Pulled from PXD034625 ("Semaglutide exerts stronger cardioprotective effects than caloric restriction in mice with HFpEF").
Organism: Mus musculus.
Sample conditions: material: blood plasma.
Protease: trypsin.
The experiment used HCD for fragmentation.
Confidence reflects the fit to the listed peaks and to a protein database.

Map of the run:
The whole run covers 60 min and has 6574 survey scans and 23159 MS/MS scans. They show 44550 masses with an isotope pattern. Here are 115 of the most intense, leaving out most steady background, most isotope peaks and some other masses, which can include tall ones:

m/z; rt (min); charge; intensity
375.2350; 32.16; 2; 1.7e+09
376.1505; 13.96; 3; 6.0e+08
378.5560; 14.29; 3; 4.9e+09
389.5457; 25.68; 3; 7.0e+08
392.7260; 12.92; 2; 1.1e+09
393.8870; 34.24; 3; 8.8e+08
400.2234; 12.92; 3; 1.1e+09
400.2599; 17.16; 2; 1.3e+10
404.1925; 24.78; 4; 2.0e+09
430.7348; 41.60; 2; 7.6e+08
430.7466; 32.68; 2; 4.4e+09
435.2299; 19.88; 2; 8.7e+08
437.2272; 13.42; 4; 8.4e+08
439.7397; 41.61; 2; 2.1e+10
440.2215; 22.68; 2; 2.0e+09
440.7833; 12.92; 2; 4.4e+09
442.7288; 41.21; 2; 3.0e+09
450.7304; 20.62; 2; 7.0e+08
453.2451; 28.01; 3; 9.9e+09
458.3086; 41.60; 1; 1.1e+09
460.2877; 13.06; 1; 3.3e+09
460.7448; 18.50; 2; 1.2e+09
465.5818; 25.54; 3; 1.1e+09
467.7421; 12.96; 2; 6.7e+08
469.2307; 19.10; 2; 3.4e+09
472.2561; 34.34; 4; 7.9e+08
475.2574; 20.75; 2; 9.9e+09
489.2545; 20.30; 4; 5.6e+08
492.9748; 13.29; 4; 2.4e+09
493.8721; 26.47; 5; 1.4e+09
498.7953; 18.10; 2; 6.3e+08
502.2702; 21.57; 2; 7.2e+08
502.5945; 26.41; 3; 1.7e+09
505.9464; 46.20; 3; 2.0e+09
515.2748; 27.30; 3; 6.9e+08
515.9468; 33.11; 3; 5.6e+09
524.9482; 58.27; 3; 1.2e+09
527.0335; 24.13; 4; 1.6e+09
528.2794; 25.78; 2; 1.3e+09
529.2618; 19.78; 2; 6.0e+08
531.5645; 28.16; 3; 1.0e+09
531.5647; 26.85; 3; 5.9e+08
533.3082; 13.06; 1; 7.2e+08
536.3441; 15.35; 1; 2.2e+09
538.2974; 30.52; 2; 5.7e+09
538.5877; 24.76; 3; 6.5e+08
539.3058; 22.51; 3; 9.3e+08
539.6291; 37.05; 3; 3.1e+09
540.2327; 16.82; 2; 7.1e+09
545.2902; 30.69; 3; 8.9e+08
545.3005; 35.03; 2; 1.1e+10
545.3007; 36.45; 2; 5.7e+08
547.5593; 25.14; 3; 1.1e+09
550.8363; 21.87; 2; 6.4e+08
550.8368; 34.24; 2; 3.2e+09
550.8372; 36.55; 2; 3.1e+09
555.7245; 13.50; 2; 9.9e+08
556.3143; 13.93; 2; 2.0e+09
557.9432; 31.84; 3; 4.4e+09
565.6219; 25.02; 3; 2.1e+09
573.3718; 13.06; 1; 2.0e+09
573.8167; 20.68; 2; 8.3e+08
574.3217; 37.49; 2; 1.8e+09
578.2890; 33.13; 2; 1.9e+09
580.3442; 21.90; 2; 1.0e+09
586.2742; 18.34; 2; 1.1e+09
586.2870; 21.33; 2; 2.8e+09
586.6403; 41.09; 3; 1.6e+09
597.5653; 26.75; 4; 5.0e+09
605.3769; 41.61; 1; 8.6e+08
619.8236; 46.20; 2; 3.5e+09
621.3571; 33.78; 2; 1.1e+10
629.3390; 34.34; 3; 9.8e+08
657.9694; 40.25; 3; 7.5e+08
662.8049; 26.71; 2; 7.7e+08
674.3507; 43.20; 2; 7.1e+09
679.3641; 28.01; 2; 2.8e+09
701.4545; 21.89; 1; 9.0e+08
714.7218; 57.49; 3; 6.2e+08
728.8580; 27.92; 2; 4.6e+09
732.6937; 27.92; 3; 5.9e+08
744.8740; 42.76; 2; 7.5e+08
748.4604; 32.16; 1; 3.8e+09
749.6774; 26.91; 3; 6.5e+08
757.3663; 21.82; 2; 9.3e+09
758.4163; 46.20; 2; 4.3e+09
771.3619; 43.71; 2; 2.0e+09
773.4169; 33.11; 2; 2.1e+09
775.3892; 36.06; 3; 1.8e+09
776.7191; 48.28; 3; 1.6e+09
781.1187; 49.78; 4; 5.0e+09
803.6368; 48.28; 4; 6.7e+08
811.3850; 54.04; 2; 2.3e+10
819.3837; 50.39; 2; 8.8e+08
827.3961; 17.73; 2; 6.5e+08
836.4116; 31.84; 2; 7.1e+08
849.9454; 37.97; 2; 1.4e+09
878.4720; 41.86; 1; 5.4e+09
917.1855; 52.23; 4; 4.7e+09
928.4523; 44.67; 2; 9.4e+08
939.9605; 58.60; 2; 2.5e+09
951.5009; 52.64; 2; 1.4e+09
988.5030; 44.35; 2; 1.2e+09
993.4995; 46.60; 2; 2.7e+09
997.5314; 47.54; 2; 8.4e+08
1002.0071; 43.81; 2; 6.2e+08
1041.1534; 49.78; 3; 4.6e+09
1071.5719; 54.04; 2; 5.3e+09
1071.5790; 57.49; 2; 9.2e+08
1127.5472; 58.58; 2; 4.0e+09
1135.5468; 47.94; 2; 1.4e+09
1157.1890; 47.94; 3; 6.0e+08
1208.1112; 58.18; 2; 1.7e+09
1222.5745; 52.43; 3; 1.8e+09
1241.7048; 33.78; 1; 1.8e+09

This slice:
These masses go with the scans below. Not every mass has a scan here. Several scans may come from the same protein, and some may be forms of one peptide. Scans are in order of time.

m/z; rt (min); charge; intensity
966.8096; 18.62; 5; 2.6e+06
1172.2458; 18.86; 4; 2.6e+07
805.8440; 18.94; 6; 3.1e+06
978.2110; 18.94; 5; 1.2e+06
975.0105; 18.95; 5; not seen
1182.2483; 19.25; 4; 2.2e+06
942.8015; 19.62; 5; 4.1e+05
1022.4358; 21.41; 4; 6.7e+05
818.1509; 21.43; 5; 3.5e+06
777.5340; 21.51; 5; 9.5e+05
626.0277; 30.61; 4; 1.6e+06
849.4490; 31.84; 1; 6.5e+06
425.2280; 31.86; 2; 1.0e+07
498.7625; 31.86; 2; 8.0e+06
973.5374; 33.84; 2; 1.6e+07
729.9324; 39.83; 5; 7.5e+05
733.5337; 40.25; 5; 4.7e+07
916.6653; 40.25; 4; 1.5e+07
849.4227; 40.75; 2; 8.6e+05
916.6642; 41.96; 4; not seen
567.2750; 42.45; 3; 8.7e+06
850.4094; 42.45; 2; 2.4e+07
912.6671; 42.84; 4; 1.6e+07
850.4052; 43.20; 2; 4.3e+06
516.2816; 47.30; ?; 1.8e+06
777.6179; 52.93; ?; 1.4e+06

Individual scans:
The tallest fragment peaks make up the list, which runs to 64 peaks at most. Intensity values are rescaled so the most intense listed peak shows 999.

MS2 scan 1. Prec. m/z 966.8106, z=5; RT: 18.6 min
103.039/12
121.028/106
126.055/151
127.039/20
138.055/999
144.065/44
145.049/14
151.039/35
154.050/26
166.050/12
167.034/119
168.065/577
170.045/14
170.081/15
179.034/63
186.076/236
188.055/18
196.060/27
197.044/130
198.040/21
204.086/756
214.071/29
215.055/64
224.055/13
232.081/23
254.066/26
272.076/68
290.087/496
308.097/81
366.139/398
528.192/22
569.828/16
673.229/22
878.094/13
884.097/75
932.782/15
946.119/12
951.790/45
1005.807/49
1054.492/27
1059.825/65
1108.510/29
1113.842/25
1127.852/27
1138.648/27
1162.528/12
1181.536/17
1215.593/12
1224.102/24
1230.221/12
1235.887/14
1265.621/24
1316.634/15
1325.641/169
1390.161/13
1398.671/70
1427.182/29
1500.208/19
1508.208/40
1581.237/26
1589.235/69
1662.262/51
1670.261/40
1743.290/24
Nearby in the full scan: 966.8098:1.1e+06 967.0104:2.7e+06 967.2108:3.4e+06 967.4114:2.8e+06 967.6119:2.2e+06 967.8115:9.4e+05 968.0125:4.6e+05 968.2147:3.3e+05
Proposed sequence: unassigned

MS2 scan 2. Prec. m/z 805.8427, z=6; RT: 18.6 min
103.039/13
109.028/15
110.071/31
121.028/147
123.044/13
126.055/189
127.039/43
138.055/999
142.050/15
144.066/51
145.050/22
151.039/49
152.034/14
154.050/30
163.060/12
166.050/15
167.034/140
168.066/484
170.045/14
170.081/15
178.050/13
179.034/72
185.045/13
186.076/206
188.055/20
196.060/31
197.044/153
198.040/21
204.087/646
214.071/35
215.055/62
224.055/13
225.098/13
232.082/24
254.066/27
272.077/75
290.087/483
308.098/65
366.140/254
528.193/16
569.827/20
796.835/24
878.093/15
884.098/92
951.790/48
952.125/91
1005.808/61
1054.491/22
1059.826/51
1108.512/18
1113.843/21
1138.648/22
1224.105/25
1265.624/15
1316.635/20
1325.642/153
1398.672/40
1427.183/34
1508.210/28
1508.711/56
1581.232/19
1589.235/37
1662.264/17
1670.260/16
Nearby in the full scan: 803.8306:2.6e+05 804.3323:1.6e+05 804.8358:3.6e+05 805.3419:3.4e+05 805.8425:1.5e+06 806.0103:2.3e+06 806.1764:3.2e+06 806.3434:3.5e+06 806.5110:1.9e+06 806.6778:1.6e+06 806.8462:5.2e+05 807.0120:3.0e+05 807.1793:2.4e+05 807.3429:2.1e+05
Proposed sequence: no peptide assigned

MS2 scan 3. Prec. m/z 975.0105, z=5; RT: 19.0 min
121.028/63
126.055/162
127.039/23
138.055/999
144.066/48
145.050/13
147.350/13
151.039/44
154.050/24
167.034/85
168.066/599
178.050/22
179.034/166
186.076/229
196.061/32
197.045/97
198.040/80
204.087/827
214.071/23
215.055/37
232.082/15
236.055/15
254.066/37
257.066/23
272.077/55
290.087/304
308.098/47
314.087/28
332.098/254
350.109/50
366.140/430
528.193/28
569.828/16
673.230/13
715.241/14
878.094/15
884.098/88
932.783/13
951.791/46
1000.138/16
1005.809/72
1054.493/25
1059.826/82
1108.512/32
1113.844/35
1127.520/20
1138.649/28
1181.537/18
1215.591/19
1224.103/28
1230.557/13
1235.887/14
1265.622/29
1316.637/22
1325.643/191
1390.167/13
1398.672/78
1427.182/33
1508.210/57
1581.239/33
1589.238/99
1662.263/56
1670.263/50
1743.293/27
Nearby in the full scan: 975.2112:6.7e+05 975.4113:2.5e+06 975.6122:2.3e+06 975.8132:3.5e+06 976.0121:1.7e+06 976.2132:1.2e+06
Proposed sequence: no confident match

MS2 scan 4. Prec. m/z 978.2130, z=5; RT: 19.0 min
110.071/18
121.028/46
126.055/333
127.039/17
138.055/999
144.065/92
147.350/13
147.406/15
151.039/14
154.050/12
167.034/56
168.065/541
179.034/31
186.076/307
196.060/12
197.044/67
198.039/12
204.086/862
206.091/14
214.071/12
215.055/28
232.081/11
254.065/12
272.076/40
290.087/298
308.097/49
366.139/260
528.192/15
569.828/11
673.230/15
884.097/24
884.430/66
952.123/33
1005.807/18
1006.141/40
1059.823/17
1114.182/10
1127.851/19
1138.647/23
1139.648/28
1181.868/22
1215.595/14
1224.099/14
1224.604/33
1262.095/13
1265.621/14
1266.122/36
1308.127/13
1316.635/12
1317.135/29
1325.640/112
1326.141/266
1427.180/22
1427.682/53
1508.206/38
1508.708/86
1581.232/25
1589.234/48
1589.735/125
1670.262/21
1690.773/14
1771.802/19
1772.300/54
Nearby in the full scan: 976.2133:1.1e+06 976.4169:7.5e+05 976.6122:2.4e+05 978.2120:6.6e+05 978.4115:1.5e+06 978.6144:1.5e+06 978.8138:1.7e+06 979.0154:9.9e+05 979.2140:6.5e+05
Proposed sequence: none found

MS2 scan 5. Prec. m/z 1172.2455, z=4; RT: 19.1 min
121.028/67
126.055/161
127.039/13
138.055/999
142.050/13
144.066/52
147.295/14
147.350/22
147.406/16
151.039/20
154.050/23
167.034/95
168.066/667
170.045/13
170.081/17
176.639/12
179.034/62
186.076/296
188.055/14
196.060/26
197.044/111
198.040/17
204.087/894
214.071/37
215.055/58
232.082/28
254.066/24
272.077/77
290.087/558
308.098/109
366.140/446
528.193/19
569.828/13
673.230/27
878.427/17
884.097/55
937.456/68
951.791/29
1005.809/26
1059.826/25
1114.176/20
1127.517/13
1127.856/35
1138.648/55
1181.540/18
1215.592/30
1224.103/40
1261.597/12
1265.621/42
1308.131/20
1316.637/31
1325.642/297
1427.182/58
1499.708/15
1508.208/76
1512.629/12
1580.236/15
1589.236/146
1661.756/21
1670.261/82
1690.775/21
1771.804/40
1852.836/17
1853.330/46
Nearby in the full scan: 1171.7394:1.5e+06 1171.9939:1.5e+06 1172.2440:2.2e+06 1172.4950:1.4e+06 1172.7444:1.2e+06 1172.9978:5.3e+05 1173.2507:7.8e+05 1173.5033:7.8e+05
Proposed sequence: unidentified

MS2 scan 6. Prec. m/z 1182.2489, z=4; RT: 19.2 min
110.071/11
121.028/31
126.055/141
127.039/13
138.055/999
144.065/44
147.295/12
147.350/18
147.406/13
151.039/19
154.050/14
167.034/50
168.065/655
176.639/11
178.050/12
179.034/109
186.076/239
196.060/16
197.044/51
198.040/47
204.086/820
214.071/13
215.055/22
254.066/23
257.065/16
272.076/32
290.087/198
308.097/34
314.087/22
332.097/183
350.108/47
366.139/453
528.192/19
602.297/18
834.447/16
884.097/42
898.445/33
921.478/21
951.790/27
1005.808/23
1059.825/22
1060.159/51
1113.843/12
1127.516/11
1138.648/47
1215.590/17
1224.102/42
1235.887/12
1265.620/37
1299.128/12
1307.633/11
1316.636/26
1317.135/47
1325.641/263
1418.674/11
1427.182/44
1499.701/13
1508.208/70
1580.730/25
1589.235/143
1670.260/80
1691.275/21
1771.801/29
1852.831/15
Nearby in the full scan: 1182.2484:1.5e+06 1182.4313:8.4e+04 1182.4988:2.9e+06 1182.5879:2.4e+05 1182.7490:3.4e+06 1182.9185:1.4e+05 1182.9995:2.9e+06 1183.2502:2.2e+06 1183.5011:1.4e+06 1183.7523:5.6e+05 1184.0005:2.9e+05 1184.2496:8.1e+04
Proposed sequence: none found

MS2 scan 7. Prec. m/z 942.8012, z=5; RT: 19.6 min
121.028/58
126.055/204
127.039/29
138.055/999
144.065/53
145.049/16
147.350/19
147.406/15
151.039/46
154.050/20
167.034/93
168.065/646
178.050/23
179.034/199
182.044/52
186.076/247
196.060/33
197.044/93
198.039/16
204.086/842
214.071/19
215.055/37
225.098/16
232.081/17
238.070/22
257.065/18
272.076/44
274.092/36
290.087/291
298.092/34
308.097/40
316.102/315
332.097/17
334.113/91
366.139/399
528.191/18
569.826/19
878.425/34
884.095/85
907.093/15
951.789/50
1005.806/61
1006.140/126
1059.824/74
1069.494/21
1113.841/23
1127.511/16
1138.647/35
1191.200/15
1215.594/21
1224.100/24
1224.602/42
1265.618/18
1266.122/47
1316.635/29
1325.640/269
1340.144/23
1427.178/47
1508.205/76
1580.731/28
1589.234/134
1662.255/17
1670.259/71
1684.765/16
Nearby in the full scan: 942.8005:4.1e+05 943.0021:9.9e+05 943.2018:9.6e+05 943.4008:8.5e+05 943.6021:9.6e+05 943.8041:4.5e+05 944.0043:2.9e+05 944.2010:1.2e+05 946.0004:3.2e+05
Proposed sequence: unknown

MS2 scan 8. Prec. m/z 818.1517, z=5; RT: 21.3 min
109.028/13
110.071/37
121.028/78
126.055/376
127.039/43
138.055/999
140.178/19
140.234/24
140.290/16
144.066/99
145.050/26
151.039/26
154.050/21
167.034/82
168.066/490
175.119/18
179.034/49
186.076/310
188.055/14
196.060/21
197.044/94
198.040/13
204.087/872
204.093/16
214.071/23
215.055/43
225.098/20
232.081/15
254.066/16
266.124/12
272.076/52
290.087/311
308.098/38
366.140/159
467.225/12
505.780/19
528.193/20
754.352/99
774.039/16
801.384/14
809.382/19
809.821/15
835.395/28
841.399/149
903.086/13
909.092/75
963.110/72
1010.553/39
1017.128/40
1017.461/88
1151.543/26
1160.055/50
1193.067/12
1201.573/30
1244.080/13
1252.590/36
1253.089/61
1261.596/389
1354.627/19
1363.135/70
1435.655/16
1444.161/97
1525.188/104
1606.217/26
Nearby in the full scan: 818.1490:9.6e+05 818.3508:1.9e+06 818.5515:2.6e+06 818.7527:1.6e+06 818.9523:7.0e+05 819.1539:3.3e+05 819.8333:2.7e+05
Proposed sequence: HSIEHFNN(HexNAc4Hex4NeuGc1)NTDHSHLFTLR 90%
Source protein: Kininogen-1 (Kng1, O08677)
Ion assignments:
imm H 110.071
oxonium HexNAc fragment 138.055
oxonium HexNAc fragment 144.066
oxonium HexNAc-2H2O 168.066
y1+ 175.119
oxonium HexNAc-H2O 186.076
oxonium HexNAc 204.087
b2+ 225.098
oxonium NeuGc-H2O 290.087
oxonium NeuGc 308.098
oxonium HexHexNAc 366.140
b4+ 467.225
y8++ 505.780
oxonium Hex2HexNAc 528.193
Y1+++ 841.399
Y2+++ 909.092
Y3+++ 963.110
y8+ 1010.553
Y4+++ 1017.128
Y4+++ iso1 1017.461
Y0++ 1160.055
Y1++ 1261.596
Y2++ 1363.135
Y3++ 1444.161
Y4++ 1525.188
Y5++ 1606.217

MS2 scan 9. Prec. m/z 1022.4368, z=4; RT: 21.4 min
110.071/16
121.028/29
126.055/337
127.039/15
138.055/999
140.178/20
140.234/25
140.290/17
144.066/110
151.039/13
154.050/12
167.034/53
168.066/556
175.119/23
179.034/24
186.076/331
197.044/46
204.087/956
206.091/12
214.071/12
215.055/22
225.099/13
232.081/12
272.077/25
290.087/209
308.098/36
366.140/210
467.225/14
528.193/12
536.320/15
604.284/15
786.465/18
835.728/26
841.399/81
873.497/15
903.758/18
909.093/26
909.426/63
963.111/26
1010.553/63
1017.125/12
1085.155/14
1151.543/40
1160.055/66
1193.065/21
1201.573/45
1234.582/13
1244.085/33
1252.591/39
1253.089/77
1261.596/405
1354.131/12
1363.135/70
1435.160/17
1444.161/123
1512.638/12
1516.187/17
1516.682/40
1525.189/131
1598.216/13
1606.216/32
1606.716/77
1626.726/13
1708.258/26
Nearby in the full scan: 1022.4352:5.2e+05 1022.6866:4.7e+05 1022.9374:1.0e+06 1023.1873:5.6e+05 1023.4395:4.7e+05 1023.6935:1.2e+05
Proposed sequence: HSIEHFNN(HexNAc4Hex4NeuGc1)NTDHSHLFTLR 90%
Source protein: Kininogen-1 (Kng1, O08677)
Ion assignments:
imm H 110.071
oxonium HexNAc fragment 138.055
oxonium HexNAc fragment 144.066
oxonium HexNAc-2H2O 168.066
y1+ 175.119
oxonium HexNAc-H2O 186.076
oxonium HexNAc 204.087
b2+ 225.099
oxonium NeuGc-H2O 290.087
oxonium NeuGc 308.098
oxonium HexHexNAc 366.140
b4+ 467.225
oxonium Hex2HexNAc 528.193
y4+ 536.320
b5+ 604.284
y6+ 786.465
Y1+++ 841.399
y7+ 873.497
Y2+++ 909.093
Y2+++ iso1 909.426
Y3+++ 963.111
y8+ 1010.553
Y4+++ 1017.125
Y0++ 1160.055
Y1++ 1261.596
Y2++ 1363.135
Y3++ 1444.161
Y4++ 1525.189
Y5++ 1606.216
Y5++ iso1 1606.716

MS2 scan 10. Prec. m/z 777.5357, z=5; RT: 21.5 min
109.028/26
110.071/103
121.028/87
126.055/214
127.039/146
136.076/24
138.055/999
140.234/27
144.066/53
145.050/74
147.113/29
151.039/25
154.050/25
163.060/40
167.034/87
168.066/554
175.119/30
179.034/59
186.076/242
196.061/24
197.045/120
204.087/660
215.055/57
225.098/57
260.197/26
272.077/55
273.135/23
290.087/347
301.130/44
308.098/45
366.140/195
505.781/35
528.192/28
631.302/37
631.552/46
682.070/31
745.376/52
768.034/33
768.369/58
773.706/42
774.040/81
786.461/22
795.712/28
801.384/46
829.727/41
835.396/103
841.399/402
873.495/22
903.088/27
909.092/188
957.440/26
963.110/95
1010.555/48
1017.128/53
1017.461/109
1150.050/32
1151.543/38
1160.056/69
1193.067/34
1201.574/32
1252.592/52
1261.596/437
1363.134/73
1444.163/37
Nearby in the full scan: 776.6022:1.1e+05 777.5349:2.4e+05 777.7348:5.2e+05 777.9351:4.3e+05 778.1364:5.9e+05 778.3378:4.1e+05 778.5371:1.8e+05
Proposed sequence: HSIEHFNN(HexNAc3Hex4NeuGc1)NTDHSHLFTLR 90%
Source protein: Kininogen-1 (Kng1, O08677)
Ion assignments:
imm H 110.071
oxonium HexNAc fragment 138.055
oxonium HexNAc fragment 144.066
oxonium HexNAc-2H2O 168.066
y1+ 175.119
oxonium HexNAc-H2O 186.076
oxonium HexNAc 204.087
b2+ 225.098
oxonium NeuGc-H2O 290.087
oxonium NeuGc 308.098
oxonium HexHexNAc 366.140
y8++ 505.781
oxonium Hex2HexNAc 528.192
Y1++++ 631.302
Y1++++ iso1 631.552
Y2++++ 682.070
Y0+++ 773.706
Y0+++ iso1 774.040
y6+ 786.461
Y1+++ 841.399
y7+ 873.495
Y2+++ 909.092
Y3+++ 963.110
y8+ 1010.555
Y4+++ 1017.128
Y4+++ iso1 1017.461
Y0++ 1160.056
Y1++ 1261.596
Y2++ 1363.134
Y3++ 1444.163

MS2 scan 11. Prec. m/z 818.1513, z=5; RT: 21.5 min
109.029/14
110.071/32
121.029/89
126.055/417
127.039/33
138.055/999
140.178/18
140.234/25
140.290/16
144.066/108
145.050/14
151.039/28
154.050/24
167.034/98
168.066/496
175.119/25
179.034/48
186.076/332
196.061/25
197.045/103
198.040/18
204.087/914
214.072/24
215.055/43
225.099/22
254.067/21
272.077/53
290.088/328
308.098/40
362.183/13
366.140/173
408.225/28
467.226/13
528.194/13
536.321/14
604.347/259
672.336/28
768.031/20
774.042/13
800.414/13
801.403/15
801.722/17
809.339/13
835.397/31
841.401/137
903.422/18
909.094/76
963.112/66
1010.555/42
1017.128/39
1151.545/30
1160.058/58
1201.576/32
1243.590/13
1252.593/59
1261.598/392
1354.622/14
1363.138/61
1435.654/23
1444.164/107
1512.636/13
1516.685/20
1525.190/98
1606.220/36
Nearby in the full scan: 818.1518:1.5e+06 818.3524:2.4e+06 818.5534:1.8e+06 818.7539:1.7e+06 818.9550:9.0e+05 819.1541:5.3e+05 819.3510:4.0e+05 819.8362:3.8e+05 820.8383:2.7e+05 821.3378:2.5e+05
Proposed sequence: HSIEHFNN(HexNAc4Hex4NeuGc1)NTDHSHLFTLR 90%
Source protein: Kininogen-1 (Kng1, O08677)
Ion assignments:
imm H 110.071
oxonium HexNAc fragment 138.055
oxonium HexNAc fragment 144.066
oxonium HexNAc-2H2O 168.066
y1+ 175.119
oxonium HexNAc-H2O 186.076
oxonium HexNAc 204.087
b2+ 225.099
oxonium NeuGc-H2O 290.088
oxonium NeuGc 308.098
oxonium HexHexNAc 366.140
b4+ 467.226
oxonium Hex2HexNAc 528.194
y4+ 536.321
Y1+++ 841.401
Y2+++ 909.094
Y3+++ 963.112
y8+ 1010.555
Y4+++ 1017.128
Y0++ 1160.058
Y1++ 1261.598
Y2++ 1363.138
Y3++ 1444.164
Y4++ 1525.190
Y5++ 1606.220

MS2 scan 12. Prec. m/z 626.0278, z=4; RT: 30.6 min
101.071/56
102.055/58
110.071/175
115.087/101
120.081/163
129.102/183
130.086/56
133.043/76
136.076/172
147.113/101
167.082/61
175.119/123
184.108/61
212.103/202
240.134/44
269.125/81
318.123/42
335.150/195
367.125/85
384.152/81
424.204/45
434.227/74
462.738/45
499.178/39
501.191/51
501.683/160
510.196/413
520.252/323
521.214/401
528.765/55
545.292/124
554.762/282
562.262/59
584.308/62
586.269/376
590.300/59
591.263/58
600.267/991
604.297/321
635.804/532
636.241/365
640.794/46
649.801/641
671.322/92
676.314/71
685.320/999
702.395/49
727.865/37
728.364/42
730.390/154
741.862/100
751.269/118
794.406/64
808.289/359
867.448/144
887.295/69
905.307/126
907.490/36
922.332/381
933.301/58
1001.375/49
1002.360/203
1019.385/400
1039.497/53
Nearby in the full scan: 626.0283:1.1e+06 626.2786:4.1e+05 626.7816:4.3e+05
Proposed sequence: ERFPSLHGDC(cam)VALPNGDDGEC(cam)R 99%
Source protein: Kininogen-1 (Kng1, O08677)
Ion assignments:
a1+ 102.055
imm H 110.071
imm F 120.081
imm C(cam) 133.043
y1+ 175.119
internal PN-CO 184.108
internal PN 212.103
b2-NH3+ 269.125
y2-NH3+ 318.123
y2+ 335.150
internal PNGD 384.152
b7++ 434.227
b8++ 462.738
internal PNGDD 499.178
y9-H2O++ 501.191
y9-NH3++ 501.683
y9++ 510.196
b9++ 520.252
y4+ 521.214
b10-H2O++ 591.263
b10++ 600.267
y5+ 636.241
b11-H2O++ 640.794
b11++ 649.801
b12-H2O++ 676.314
b12++ 685.320
a6+ 702.395
b6+ 730.390
b13++ 741.862
y6+ 751.269
y7+ 808.289
b7+ 867.448
y8-NH3+ 905.307
y8+ 922.332
y9-H2O+ 1001.375
y9-NH3+ 1002.360
y9+ 1019.385
b9+ 1039.497

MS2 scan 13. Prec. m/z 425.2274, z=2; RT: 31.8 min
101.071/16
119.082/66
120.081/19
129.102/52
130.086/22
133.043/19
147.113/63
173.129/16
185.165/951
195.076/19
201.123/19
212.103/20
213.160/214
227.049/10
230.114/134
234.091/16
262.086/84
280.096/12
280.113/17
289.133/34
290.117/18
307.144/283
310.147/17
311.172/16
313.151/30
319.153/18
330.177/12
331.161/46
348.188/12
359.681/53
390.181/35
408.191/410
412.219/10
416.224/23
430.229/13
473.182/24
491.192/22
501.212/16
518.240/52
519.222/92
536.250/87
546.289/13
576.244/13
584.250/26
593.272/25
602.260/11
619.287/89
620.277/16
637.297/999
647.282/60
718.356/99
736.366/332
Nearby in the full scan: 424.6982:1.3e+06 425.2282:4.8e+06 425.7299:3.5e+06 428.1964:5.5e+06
Proposed sequence: IVTQTC(cam)K 99%
Source protein: Kininogen-1 (Kng1, O08677)
Ion assignments:
imm Q 101.071
y1-H2O+ 129.102
y1-NH3+ 130.086
imm C(cam) 133.043
y1+ 147.113
internal VT-CO 173.129
a2+ 185.165
internal VT 201.123
internal TQ-H2O 212.103
b2+ 213.160
internal TQ 230.114
internal TC(cam)-CO 234.091
internal TC(cam) 262.086
y2-H2O+ 289.133
y2-NH3+ 290.117
y2+ 307.144
y5-H2O++ 310.147
internal TQT-H2O 313.151
y5++ 319.153
internal TQT 331.161
y6-H2O++ 359.681
y3-H2O+ 390.181
y3+ 408.191
parent-H2O++ 416.224
internal VTQT 430.229
internal TQTC(cam) 491.192
y4-H2O+ 518.240
y4-NH3+ 519.222
y4+ 536.250
y5-H2O+ 619.287
y5-NH3+ 620.277
y5+ 637.297
y6-H2O+ 718.356
y6+ 736.366

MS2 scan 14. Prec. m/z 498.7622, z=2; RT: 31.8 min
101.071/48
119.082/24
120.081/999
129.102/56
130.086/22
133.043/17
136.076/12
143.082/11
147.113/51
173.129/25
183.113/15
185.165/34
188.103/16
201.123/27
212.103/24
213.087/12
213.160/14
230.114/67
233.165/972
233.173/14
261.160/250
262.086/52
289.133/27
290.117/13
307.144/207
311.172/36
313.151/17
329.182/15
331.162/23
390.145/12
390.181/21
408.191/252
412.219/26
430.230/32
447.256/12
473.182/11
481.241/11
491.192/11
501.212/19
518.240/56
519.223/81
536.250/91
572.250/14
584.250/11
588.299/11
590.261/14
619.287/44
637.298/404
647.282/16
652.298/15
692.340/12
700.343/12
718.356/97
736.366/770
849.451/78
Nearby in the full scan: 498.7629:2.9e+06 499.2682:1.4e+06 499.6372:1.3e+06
Relative to scan 13, this peptide measures about 147.07 Da heavier. The two peak together, so the shorter may have broken off the longer in the ion source. The peaks in common include scan 13's y1+, y2+, y3+, y4+, y5+ and y6+.
Proposed sequence: FIVTQTC(cam)K 99%
Source protein: Kininogen-1 (Kng1, O08677)
Ion assignments:
imm Q 101.071
imm F 120.081
y1-H2O+ 129.102
y1-NH3+ 130.086
imm C(cam) 133.043
y1+ 147.113
internal VT-CO 173.129
internal VT-H2O 183.113
internal IV-CO 185.165
internal VT 201.123
internal TQ-H2O 212.103
internal IV 213.160
internal TQ 230.114
a2+ 233.165
b2+ 261.160
internal TC(cam) 262.086
y2-H2O+ 289.133
y2-NH3+ 290.117
y2+ 307.144
internal VTQ-H2O 311.172
internal TQT-H2O 313.151
internal VTQ 329.182
internal TQT 331.162
internal QTC(cam) 390.145
y3-H2O+ 390.181
y3+ 408.191
internal VTQT 430.230
internal TQTC(cam) 491.192
y4-H2O+ 518.240
y4-NH3+ 519.223
y4+ 536.250
y5-H2O+ 619.287
y5+ 637.298
y6-H2O+ 718.356
y6+ 736.366
y7+ 849.451

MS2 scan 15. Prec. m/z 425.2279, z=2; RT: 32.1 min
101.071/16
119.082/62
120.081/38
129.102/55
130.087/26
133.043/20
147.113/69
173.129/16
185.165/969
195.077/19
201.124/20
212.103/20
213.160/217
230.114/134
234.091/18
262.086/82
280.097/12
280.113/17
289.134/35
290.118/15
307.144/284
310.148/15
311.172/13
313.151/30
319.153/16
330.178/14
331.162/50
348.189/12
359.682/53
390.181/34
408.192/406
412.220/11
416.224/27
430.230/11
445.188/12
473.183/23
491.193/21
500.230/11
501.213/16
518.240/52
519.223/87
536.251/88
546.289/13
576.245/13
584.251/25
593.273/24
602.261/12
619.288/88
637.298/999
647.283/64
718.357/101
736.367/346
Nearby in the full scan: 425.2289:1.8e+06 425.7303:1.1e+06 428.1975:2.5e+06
The same precursor as scan 13 and at about the same time. The peaks in common include that scan's b2+, y1+, y2+, y3+, y4+, y5+, y5++ and y6+.
Proposed sequence: IVTQTC(cam)K 99%
Source protein: Kininogen-1 (Kng1, O08677)
Ion assignments:
imm Q 101.071
y1-H2O+ 129.102
y1-NH3+ 130.087
imm C(cam) 133.043
y1+ 147.113
internal VT-CO 173.129
a2+ 185.165
internal VT 201.124
internal TQ-H2O 212.103
b2+ 213.160
internal TQ 230.114
internal TC(cam)-CO 234.091
internal TC(cam) 262.086
y2-H2O+ 289.134
y2-NH3+ 290.118
y2+ 307.144
y5-H2O++ 310.148
internal TQT-H2O 313.151
y5++ 319.153
internal TQT 331.162
y6-H2O++ 359.682
y3-H2O+ 390.181
y3+ 408.192
parent-H2O++ 416.224
internal VTQT 430.230
internal TQTC(cam) 491.193
y4-H2O+ 518.240
y4-NH3+ 519.223
y4+ 536.251
y5-H2O+ 619.288
y5+ 637.298
y6-H2O+ 718.357
y6+ 736.367

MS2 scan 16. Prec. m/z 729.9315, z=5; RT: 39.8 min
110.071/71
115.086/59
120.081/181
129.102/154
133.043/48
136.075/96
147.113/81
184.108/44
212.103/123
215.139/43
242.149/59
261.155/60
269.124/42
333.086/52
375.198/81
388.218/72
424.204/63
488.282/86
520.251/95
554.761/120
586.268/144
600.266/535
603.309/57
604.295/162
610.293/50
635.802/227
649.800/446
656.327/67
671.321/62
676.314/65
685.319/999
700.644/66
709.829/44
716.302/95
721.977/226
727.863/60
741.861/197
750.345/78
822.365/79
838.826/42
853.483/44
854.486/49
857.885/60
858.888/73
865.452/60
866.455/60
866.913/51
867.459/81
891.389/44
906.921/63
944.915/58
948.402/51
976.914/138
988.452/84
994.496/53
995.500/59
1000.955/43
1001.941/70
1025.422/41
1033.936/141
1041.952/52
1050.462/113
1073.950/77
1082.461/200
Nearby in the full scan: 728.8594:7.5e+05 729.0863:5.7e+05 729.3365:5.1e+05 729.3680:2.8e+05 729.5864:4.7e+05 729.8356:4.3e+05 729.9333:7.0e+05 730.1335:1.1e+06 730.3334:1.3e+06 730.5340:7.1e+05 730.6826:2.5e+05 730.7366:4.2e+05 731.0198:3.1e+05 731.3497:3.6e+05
Proposed sequence: ERFPSLHGDC(cam)VALPNGDD(-h2o)GEC(cam)RGNLFM(ox)DINNK 35%; ERFPSLHGDC(cam)VALPNGD(-h2o)DGEC(cam)RGNLFM(ox)DINNK 35%; ERFPSLHGDC(cam)VALPNGDDGE(-h2o)C(cam)RGNLFM(ox)DINNK 10%
Positional isomers that this scan does not fully resolve.
Source protein: Kininogen-1 (Kng1, O08677)
Ion assignments, assuming the first:
imm H 110.071
imm F 120.081
y1-H2O+ 129.102
imm C(cam) 133.043
y1+ 147.113
internal PN-CO 184.108
internal PN 212.103
y2+ 261.155
b2-NH3+ 269.124
internal GDC(cam) 333.086
y3+ 375.198
y4+ 488.282
b9++ 520.251
b10++ 600.266
y5+ 603.309
b11++ 649.800
b12-H2O++ 676.314
b12++ 685.319
y19+++ 721.977
b13++ 741.861
y6+ 750.345
b22+++ 822.365
b16-H2O++ 866.913
y17-CH4SO++ 944.915
y16++ 948.402
y17++ 976.914
b19-NH3++ 1001.941
y18-NH3++ 1025.422
y18++ 1033.936
y19-CH4SO++ 1050.462
y19-NH3++ 1073.950
y19++ 1082.461

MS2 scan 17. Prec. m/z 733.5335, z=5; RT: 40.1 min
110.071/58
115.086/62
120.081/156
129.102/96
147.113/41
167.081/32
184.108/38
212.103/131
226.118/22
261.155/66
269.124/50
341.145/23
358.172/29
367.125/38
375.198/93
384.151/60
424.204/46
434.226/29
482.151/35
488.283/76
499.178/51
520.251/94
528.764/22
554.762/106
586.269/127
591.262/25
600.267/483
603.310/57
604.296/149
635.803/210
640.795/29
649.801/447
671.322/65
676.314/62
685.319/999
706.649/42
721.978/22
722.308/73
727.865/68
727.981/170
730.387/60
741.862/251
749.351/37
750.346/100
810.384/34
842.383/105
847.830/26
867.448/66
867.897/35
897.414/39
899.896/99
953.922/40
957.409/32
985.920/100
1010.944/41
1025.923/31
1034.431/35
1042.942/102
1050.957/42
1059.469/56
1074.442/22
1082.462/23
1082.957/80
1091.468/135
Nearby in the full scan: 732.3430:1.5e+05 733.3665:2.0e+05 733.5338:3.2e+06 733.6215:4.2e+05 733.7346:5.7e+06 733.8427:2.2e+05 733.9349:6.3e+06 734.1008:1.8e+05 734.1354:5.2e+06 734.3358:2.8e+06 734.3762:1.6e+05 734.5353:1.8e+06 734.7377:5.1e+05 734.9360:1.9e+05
Against scan 12, the neutral mass is about 1162.55 Da heavier. Recurring here: that scan's b6+, b7+, b7++, b9++, b10++, b11++, b12++ and b13++. Shifted by that mass, divided by the ion's charge: scan 12's y9++ to 1091.468 (y19++ here).
Proposed sequence: ERFPSLHGDC(cam)VALPNGDDGEC(cam)RGNLFM(ox)DINNK 99%
Source protein: Kininogen-1 (Kng1, O08677)
Ion assignments:
imm H 110.071
imm F 120.081
y1-H2O+ 129.102
y1+ 147.113
internal PN-CO 184.108
internal PN 212.103
y2+ 261.155
b2-NH3+ 269.124
y3-NH3+ 358.172
y3+ 375.198
internal PNGD 384.151
b7++ 434.226
y4+ 488.283
internal PNGDD 499.178
b9++ 520.251
b10-H2O++ 591.262
b10++ 600.267
y5+ 603.310
b11-H2O++ 640.795
b11++ 649.801
b12-H2O++ 676.314
b12++ 685.319
y19+++ 727.981
b6+ 730.387
b13++ 741.862
y12++ 749.351
y6+ 750.346
y14-CH4SO++ 810.384
y14++ 842.383
b7+ 867.448
y15-CH4SO++ 867.897
y7+ 897.414
y15++ 899.896
y17-CH4SO++ 953.922
y16++ 957.409
y17++ 985.920
b19-NH3++ 1010.944
y18-NH3++ 1034.431
y18++ 1042.942
y19-CH4SO++ 1059.469
y19-H2O++ 1082.462
y19-NH3++ 1082.957
y19++ 1091.468

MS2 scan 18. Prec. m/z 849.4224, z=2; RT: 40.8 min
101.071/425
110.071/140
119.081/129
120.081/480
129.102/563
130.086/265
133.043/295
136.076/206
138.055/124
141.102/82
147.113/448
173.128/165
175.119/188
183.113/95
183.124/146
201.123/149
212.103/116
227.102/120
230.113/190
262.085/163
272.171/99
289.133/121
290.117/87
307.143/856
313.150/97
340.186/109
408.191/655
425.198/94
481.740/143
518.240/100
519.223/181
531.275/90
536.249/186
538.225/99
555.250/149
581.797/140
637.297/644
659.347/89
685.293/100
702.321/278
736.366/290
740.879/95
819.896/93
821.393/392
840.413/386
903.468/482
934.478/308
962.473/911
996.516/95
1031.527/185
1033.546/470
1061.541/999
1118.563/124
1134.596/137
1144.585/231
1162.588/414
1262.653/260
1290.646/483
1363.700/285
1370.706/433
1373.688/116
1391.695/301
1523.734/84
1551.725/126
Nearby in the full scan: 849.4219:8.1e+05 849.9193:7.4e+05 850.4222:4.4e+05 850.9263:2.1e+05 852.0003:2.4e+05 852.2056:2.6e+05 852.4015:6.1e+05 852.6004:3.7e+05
Compared with scan 14, the neutral mass is about 701.32 Da heavier. The peaks in common include scan 14's y1+, y2+, y3+, y4+, y5+ and y6+. Moved by the same mass: scan 14's b2+ to 962.473 (b7+ here).
Proposed sequence: (+26)-RENEFFIVTQTC(cam)K 80%
Source protein: Kininogen-1 (Kng1, O08677), if the peptide is right
Ion assignments:
imm Q 101.071
imm F 120.081
y1-H2O+ 129.102
y1-NH3+ 130.086
imm C(cam) 133.043
y1+ 147.113
internal VT-CO 173.128
internal VT-H2O 183.113
b1+ 183.124
internal VT 201.123
internal TQ-H2O 212.103
internal TQ 230.113
internal TC(cam) 262.085
y2-H2O+ 289.133
y2-NH3+ 290.117
y2+ 307.143
y3+ 408.191
b6++ 425.198
b7++ 481.740
y4-H2O+ 518.240
y4-NH3+ 519.223
b8++ 531.275
y4+ 536.249
b4-NH3+ 538.225
b4+ 555.250
b9++ 581.797
y5+ 637.297
b5-NH3+ 685.293
b5+ 702.321
y6+ 736.366
parent-H2O++ 840.413
a7+ 934.478
b7+ 962.473
y8+ 996.516
a8+ 1033.546
b8+ 1061.541
a9+ 1134.596
b9-H2O+ 1144.585
b9+ 1162.588
a10+ 1262.653
b10+ 1290.646
a11+ 1363.700
b11-H2O+ 1373.688
b11+ 1391.695
a12+ 1523.734
b12+ 1551.725

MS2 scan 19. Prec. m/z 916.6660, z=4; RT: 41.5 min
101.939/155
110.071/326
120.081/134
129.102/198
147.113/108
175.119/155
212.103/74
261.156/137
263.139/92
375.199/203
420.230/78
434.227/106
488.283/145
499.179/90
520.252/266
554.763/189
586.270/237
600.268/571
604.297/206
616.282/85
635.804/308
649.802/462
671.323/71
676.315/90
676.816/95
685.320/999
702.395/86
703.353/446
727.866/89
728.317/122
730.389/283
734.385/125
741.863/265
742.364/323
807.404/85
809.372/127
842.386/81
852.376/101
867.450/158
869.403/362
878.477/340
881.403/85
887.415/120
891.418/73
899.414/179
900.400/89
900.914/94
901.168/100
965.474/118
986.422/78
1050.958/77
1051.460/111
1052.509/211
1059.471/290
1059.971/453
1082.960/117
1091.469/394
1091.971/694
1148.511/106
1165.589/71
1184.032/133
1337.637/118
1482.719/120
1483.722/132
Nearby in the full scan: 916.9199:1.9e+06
The same neutral mass as scan 17, in a different charge state. Recurring here: that scan's b12++, b13++, y1+, y2+, y3+, y4+, y14++ and y19++.
Proposed sequence: ERFPSLHGDC(cam)VALPNGDDGEC(cam)RGNLFM(ox)DINNK 90%
Source protein: Kininogen-1 (Kng1, O08677)
Ion assignments:
imm H 110.071
imm F 120.081
y1-H2O+ 129.102
y1+ 147.113
internal PN 212.103
y2+ 261.156
y3+ 375.199
b7++ 434.227
y4+ 488.283
internal PNGDD 499.179
b9++ 520.252
b10++ 600.268
b11++ 649.802
b12-H2O++ 676.315
b12-H2O++ iso1 676.816
b12++ 685.320
a6+ 702.395
b6+ 730.389
b13++ 741.863
b13++ iso1 742.364
y14++ 842.386
b7+ 867.450
y19-CH4SO++ 1059.471
y19-CH4SO++ iso1 1059.971
y19-NH3++ 1082.960
y19++ 1091.469
y19++ iso1 1091.971
b13+ 1482.719
b13+ iso1 1483.722

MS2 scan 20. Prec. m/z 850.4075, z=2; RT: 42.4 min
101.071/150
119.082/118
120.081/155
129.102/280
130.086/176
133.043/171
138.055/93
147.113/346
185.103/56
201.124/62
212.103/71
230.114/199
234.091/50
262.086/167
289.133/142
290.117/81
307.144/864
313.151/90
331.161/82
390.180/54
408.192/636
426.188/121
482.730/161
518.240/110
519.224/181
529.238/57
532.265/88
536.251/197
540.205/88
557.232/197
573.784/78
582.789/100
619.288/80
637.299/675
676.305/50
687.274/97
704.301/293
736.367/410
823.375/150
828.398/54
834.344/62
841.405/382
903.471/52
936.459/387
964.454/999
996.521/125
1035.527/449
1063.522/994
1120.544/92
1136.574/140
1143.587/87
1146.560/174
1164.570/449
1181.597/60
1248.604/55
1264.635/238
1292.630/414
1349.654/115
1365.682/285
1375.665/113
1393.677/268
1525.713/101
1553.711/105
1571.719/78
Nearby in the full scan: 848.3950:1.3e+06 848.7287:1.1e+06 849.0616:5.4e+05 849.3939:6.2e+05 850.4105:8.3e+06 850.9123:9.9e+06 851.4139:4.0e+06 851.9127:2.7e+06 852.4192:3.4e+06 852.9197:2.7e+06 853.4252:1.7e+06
Against scan 14, this peptide measures about 703.29 Da heavier. Shared peaks include that scan's y1+, y2+, y3+, y4+, y5+ and y6+. Moved by the same mass: scan 14's b2+ to 964.454 (b7+ here).
Proposed sequence: (fo)-RENEFFIVTQTC(cam)K 85%
Source protein: Kininogen-1 (Kng1, O08677)
Ion assignments:
imm Q 101.071
imm F 120.081
y1-H2O+ 129.102
y1-NH3+ 130.086
imm C(cam) 133.043
y1+ 147.113
b1+ 185.103
internal VT 201.124
internal TQ-H2O 212.103
internal TQ 230.114
internal TC(cam)-CO 234.091
internal TC(cam) 262.086
y2-H2O+ 289.133
y2-NH3+ 290.117
y2+ 307.144
internal TQT-H2O 313.151
internal TQT 331.161
y3-H2O+ 390.180
y3+ 408.192
b6++ 426.188
b7++ 482.730
y4-H2O+ 518.240
y4-NH3+ 519.224
a4+ 529.238
b8++ 532.265
y4+ 536.251
b4-NH3+ 540.205
b4+ 557.232
b9-H2O++ 573.784
b9++ 582.789
y5-H2O+ 619.288
y5+ 637.299
a5+ 676.305
b5-NH3+ 687.274
b5+ 704.301
y6+ 736.367
b6-NH3+ 834.344
parent-H2O++ 841.405
a7+ 936.459
b7+ 964.454
y8+ 996.521
a8+ 1035.527
b8+ 1063.522
a9+ 1136.574
y9+ 1143.587
b9-H2O+ 1146.560
b9+ 1164.570
a10+ 1264.635
b10+ 1292.630
a11+ 1365.682
b11-H2O+ 1375.665
b11+ 1393.677
a12+ 1525.713
b12+ 1553.711

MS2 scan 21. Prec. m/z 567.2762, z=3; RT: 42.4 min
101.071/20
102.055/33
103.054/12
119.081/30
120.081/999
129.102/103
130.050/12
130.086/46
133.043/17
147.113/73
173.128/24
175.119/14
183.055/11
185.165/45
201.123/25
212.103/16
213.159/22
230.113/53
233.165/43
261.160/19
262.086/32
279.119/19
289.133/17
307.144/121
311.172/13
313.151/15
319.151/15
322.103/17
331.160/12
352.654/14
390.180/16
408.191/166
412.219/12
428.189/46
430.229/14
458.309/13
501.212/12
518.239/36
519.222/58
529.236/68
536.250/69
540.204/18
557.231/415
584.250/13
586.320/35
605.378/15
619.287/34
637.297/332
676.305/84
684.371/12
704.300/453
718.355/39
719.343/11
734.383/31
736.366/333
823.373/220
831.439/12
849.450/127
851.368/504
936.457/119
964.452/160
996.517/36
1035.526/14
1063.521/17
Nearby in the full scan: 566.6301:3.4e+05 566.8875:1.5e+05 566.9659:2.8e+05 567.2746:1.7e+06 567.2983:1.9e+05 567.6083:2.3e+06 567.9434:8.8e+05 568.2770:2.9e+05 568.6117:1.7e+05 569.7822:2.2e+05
The same neutral mass as scan 20, in a different charge state and at about the same time. The peaks in common include that scan's b8+, y1+, y2+, y3+, y4+, y5+, y6+ and y8+.
Proposed sequence: (fo)-RENEFFIVTQTC(cam)K 85%
Source protein: Kininogen-1 (Kng1, O08677)
Ion assignments:
imm Q 101.071
imm E 102.055
imm F 120.081
y1-H2O+ 129.102
y1-NH3+ 130.086
imm C(cam) 133.043
y1+ 147.113
internal VT-CO 173.128
internal IV-CO 185.165
internal VT 201.123
internal TQ-H2O 212.103
internal IV 213.159
internal TQ 230.113
internal FI-CO 233.165
internal FI 261.160
internal TC(cam) 262.086
b4++ 279.119
y2-H2O+ 289.133
y2+ 307.144
internal TQT-H2O 313.151
y5++ 319.151
internal TQT 331.160
b5++ 352.654
y3-H2O+ 390.180
y3+ 408.191
b3+ 428.189
internal VTQT 430.229
y4-H2O+ 518.239
y4-NH3+ 519.222
a4+ 529.236
y4+ 536.250
b4-NH3+ 540.204
b4+ 557.231
y5-H2O+ 619.287
y5+ 637.297
a5+ 676.305
b5+ 704.300
y6-H2O+ 718.355
y6-NH3+ 719.343
y6+ 736.366
a6+ 823.373
y7-H2O+ 831.439
y7+ 849.450
b6+ 851.368
a7+ 936.457
b7+ 964.452
y8+ 996.517
a8+ 1035.526
b8+ 1063.521

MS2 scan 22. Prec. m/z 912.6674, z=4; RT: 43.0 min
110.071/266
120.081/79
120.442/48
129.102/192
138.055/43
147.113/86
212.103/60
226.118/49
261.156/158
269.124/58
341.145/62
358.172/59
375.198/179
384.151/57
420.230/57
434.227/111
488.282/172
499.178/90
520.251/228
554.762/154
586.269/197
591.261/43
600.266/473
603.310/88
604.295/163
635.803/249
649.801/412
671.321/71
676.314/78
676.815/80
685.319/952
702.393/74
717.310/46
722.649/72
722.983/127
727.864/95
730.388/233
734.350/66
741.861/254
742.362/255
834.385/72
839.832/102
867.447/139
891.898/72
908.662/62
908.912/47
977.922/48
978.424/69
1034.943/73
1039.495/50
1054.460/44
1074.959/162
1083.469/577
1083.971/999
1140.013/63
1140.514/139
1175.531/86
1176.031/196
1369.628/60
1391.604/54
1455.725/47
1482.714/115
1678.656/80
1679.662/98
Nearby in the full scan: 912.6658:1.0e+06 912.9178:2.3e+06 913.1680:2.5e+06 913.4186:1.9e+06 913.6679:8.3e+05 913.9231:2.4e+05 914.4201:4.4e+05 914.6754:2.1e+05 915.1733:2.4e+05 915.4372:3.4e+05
Compared with scan 17, the neutral mass is about 15.99 Da lighter. Recurring here: that scan's b11++, b12++, b13++, y1+, y2+, y3+, y4+ and y5+. Moved by the same mass, divided by the ion's charge: scan 17's y6+ to 734.350, y14++ to 834.385, y15++ to 891.898, y17++ to 977.922, y18++ to 1034.943.
Proposed sequence: ERFPSLHGDC(cam)VALPNGDDGEC(cam)RGNLFMDINNK 99%
Source protein: Kininogen-1 (Kng1, O08677)
Ion assignments:
imm H 110.071
imm F 120.081
y1-H2O+ 129.102
y1+ 147.113
internal PN 212.103
y2+ 261.156
b2-NH3+ 269.124
y3-NH3+ 358.172
y3+ 375.198
internal PNGD 384.151
b7++ 434.227
y4+ 488.282
internal PNGDD 499.178
b9++ 520.251
b10-H2O++ 591.261
b10++ 600.266
y5+ 603.310
b11++ 649.801
b12-H2O++ 676.314
b12-H2O++ iso1 676.815
b12++ 685.319
a6+ 702.393
y19+++ 722.649
b20+++ 722.983
b6+ 730.388
y6+ 734.350
b13++ 741.861
b13++ iso1 742.362
y14++ 834.385
b7+ 867.447
y15++ 891.898
y17++ 977.922
y17++ iso1 978.424
y18++ 1034.943
b9+ 1039.495
y19++ 1083.469
b20++ 1083.971
y20++ 1140.013
y20++ iso1 1140.514
y21++ 1175.531
y21++ iso1 1176.031
b12+ 1369.628
b13+ 1482.714

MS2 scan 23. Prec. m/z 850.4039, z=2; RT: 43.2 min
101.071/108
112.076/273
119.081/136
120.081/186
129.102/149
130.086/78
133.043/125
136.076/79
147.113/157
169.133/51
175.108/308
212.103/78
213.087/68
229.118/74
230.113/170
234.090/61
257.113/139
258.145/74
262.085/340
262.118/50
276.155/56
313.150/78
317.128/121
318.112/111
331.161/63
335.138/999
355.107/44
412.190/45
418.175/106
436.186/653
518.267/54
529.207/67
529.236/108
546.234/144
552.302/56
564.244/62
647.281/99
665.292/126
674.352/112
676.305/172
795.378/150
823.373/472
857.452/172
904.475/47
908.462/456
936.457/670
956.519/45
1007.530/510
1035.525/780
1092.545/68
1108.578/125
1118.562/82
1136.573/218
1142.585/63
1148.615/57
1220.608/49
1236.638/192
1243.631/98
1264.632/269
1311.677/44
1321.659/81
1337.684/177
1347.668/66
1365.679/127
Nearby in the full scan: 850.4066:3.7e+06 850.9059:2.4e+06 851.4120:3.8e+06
Proposed sequence: unknown

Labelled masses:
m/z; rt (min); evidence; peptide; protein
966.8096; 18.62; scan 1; unknown; -
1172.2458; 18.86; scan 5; unknown; -
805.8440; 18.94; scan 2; unknown; -
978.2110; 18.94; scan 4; unknown; -
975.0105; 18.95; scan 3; unknown; -
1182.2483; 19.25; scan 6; unknown; -
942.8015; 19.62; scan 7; unknown; -
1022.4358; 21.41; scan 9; HSIEHFNN(HexNAc4Hex4NeuGc1)NTDHSHLFTLR; Kng1
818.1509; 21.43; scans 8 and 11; HSIEHFNN(HexNAc4Hex4NeuGc1)NTDHSHLFTLR; Kng1
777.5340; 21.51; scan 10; HSIEHFNN(HexNAc3Hex4NeuGc1)NTDHSHLFTLR; Kng1
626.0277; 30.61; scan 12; ERFPSLHGDC(cam)VALPNGDDGEC(cam)R; Kng1
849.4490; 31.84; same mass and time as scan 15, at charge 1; IVTQTC(cam)K; Kng1
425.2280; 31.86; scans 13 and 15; IVTQTC(cam)K; Kng1
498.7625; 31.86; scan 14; FIVTQTC(cam)K; Kng1
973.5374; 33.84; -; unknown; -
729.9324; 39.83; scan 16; ERFPSLHGDC(cam)VALPNGDD(-h2o)GEC(cam)RGNLFM(ox)DINNK (site uncertain); Kng1
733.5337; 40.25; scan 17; ERFPSLHGDC(cam)VALPNGDDGEC(cam)RGNLFM(ox)DINNK; Kng1
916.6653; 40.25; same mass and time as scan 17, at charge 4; ERFPSLHGDC(cam)VALPNGDDGEC(cam)RGNLFM(ox)DINNK; Kng1
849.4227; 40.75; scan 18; (+26)-RENEFFIVTQTC(cam)K (uncertain); Kng1, if the peptide is right
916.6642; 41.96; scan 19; ERFPSLHGDC(cam)VALPNGDDGEC(cam)RGNLFM(ox)DINNK; Kng1
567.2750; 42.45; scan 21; (fo)-RENEFFIVTQTC(cam)K; Kng1
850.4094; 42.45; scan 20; (fo)-RENEFFIVTQTC(cam)K; Kng1
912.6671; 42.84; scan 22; ERFPSLHGDC(cam)VALPNGDDGEC(cam)RGNLFMDINNK; Kng1
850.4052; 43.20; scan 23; unknown; -
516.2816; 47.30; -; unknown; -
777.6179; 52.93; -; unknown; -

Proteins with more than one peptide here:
- Scans 8, 9, 10, 11, 12, 13, 14, 15, 16, 17, 19, 20, 21 and 22: 6 peptides of Kininogen-1 (Kng1, O08677). These scans cover residues 114-126, 161-179 and 208-239 of its 661 residues. Scan 18 may belong here too.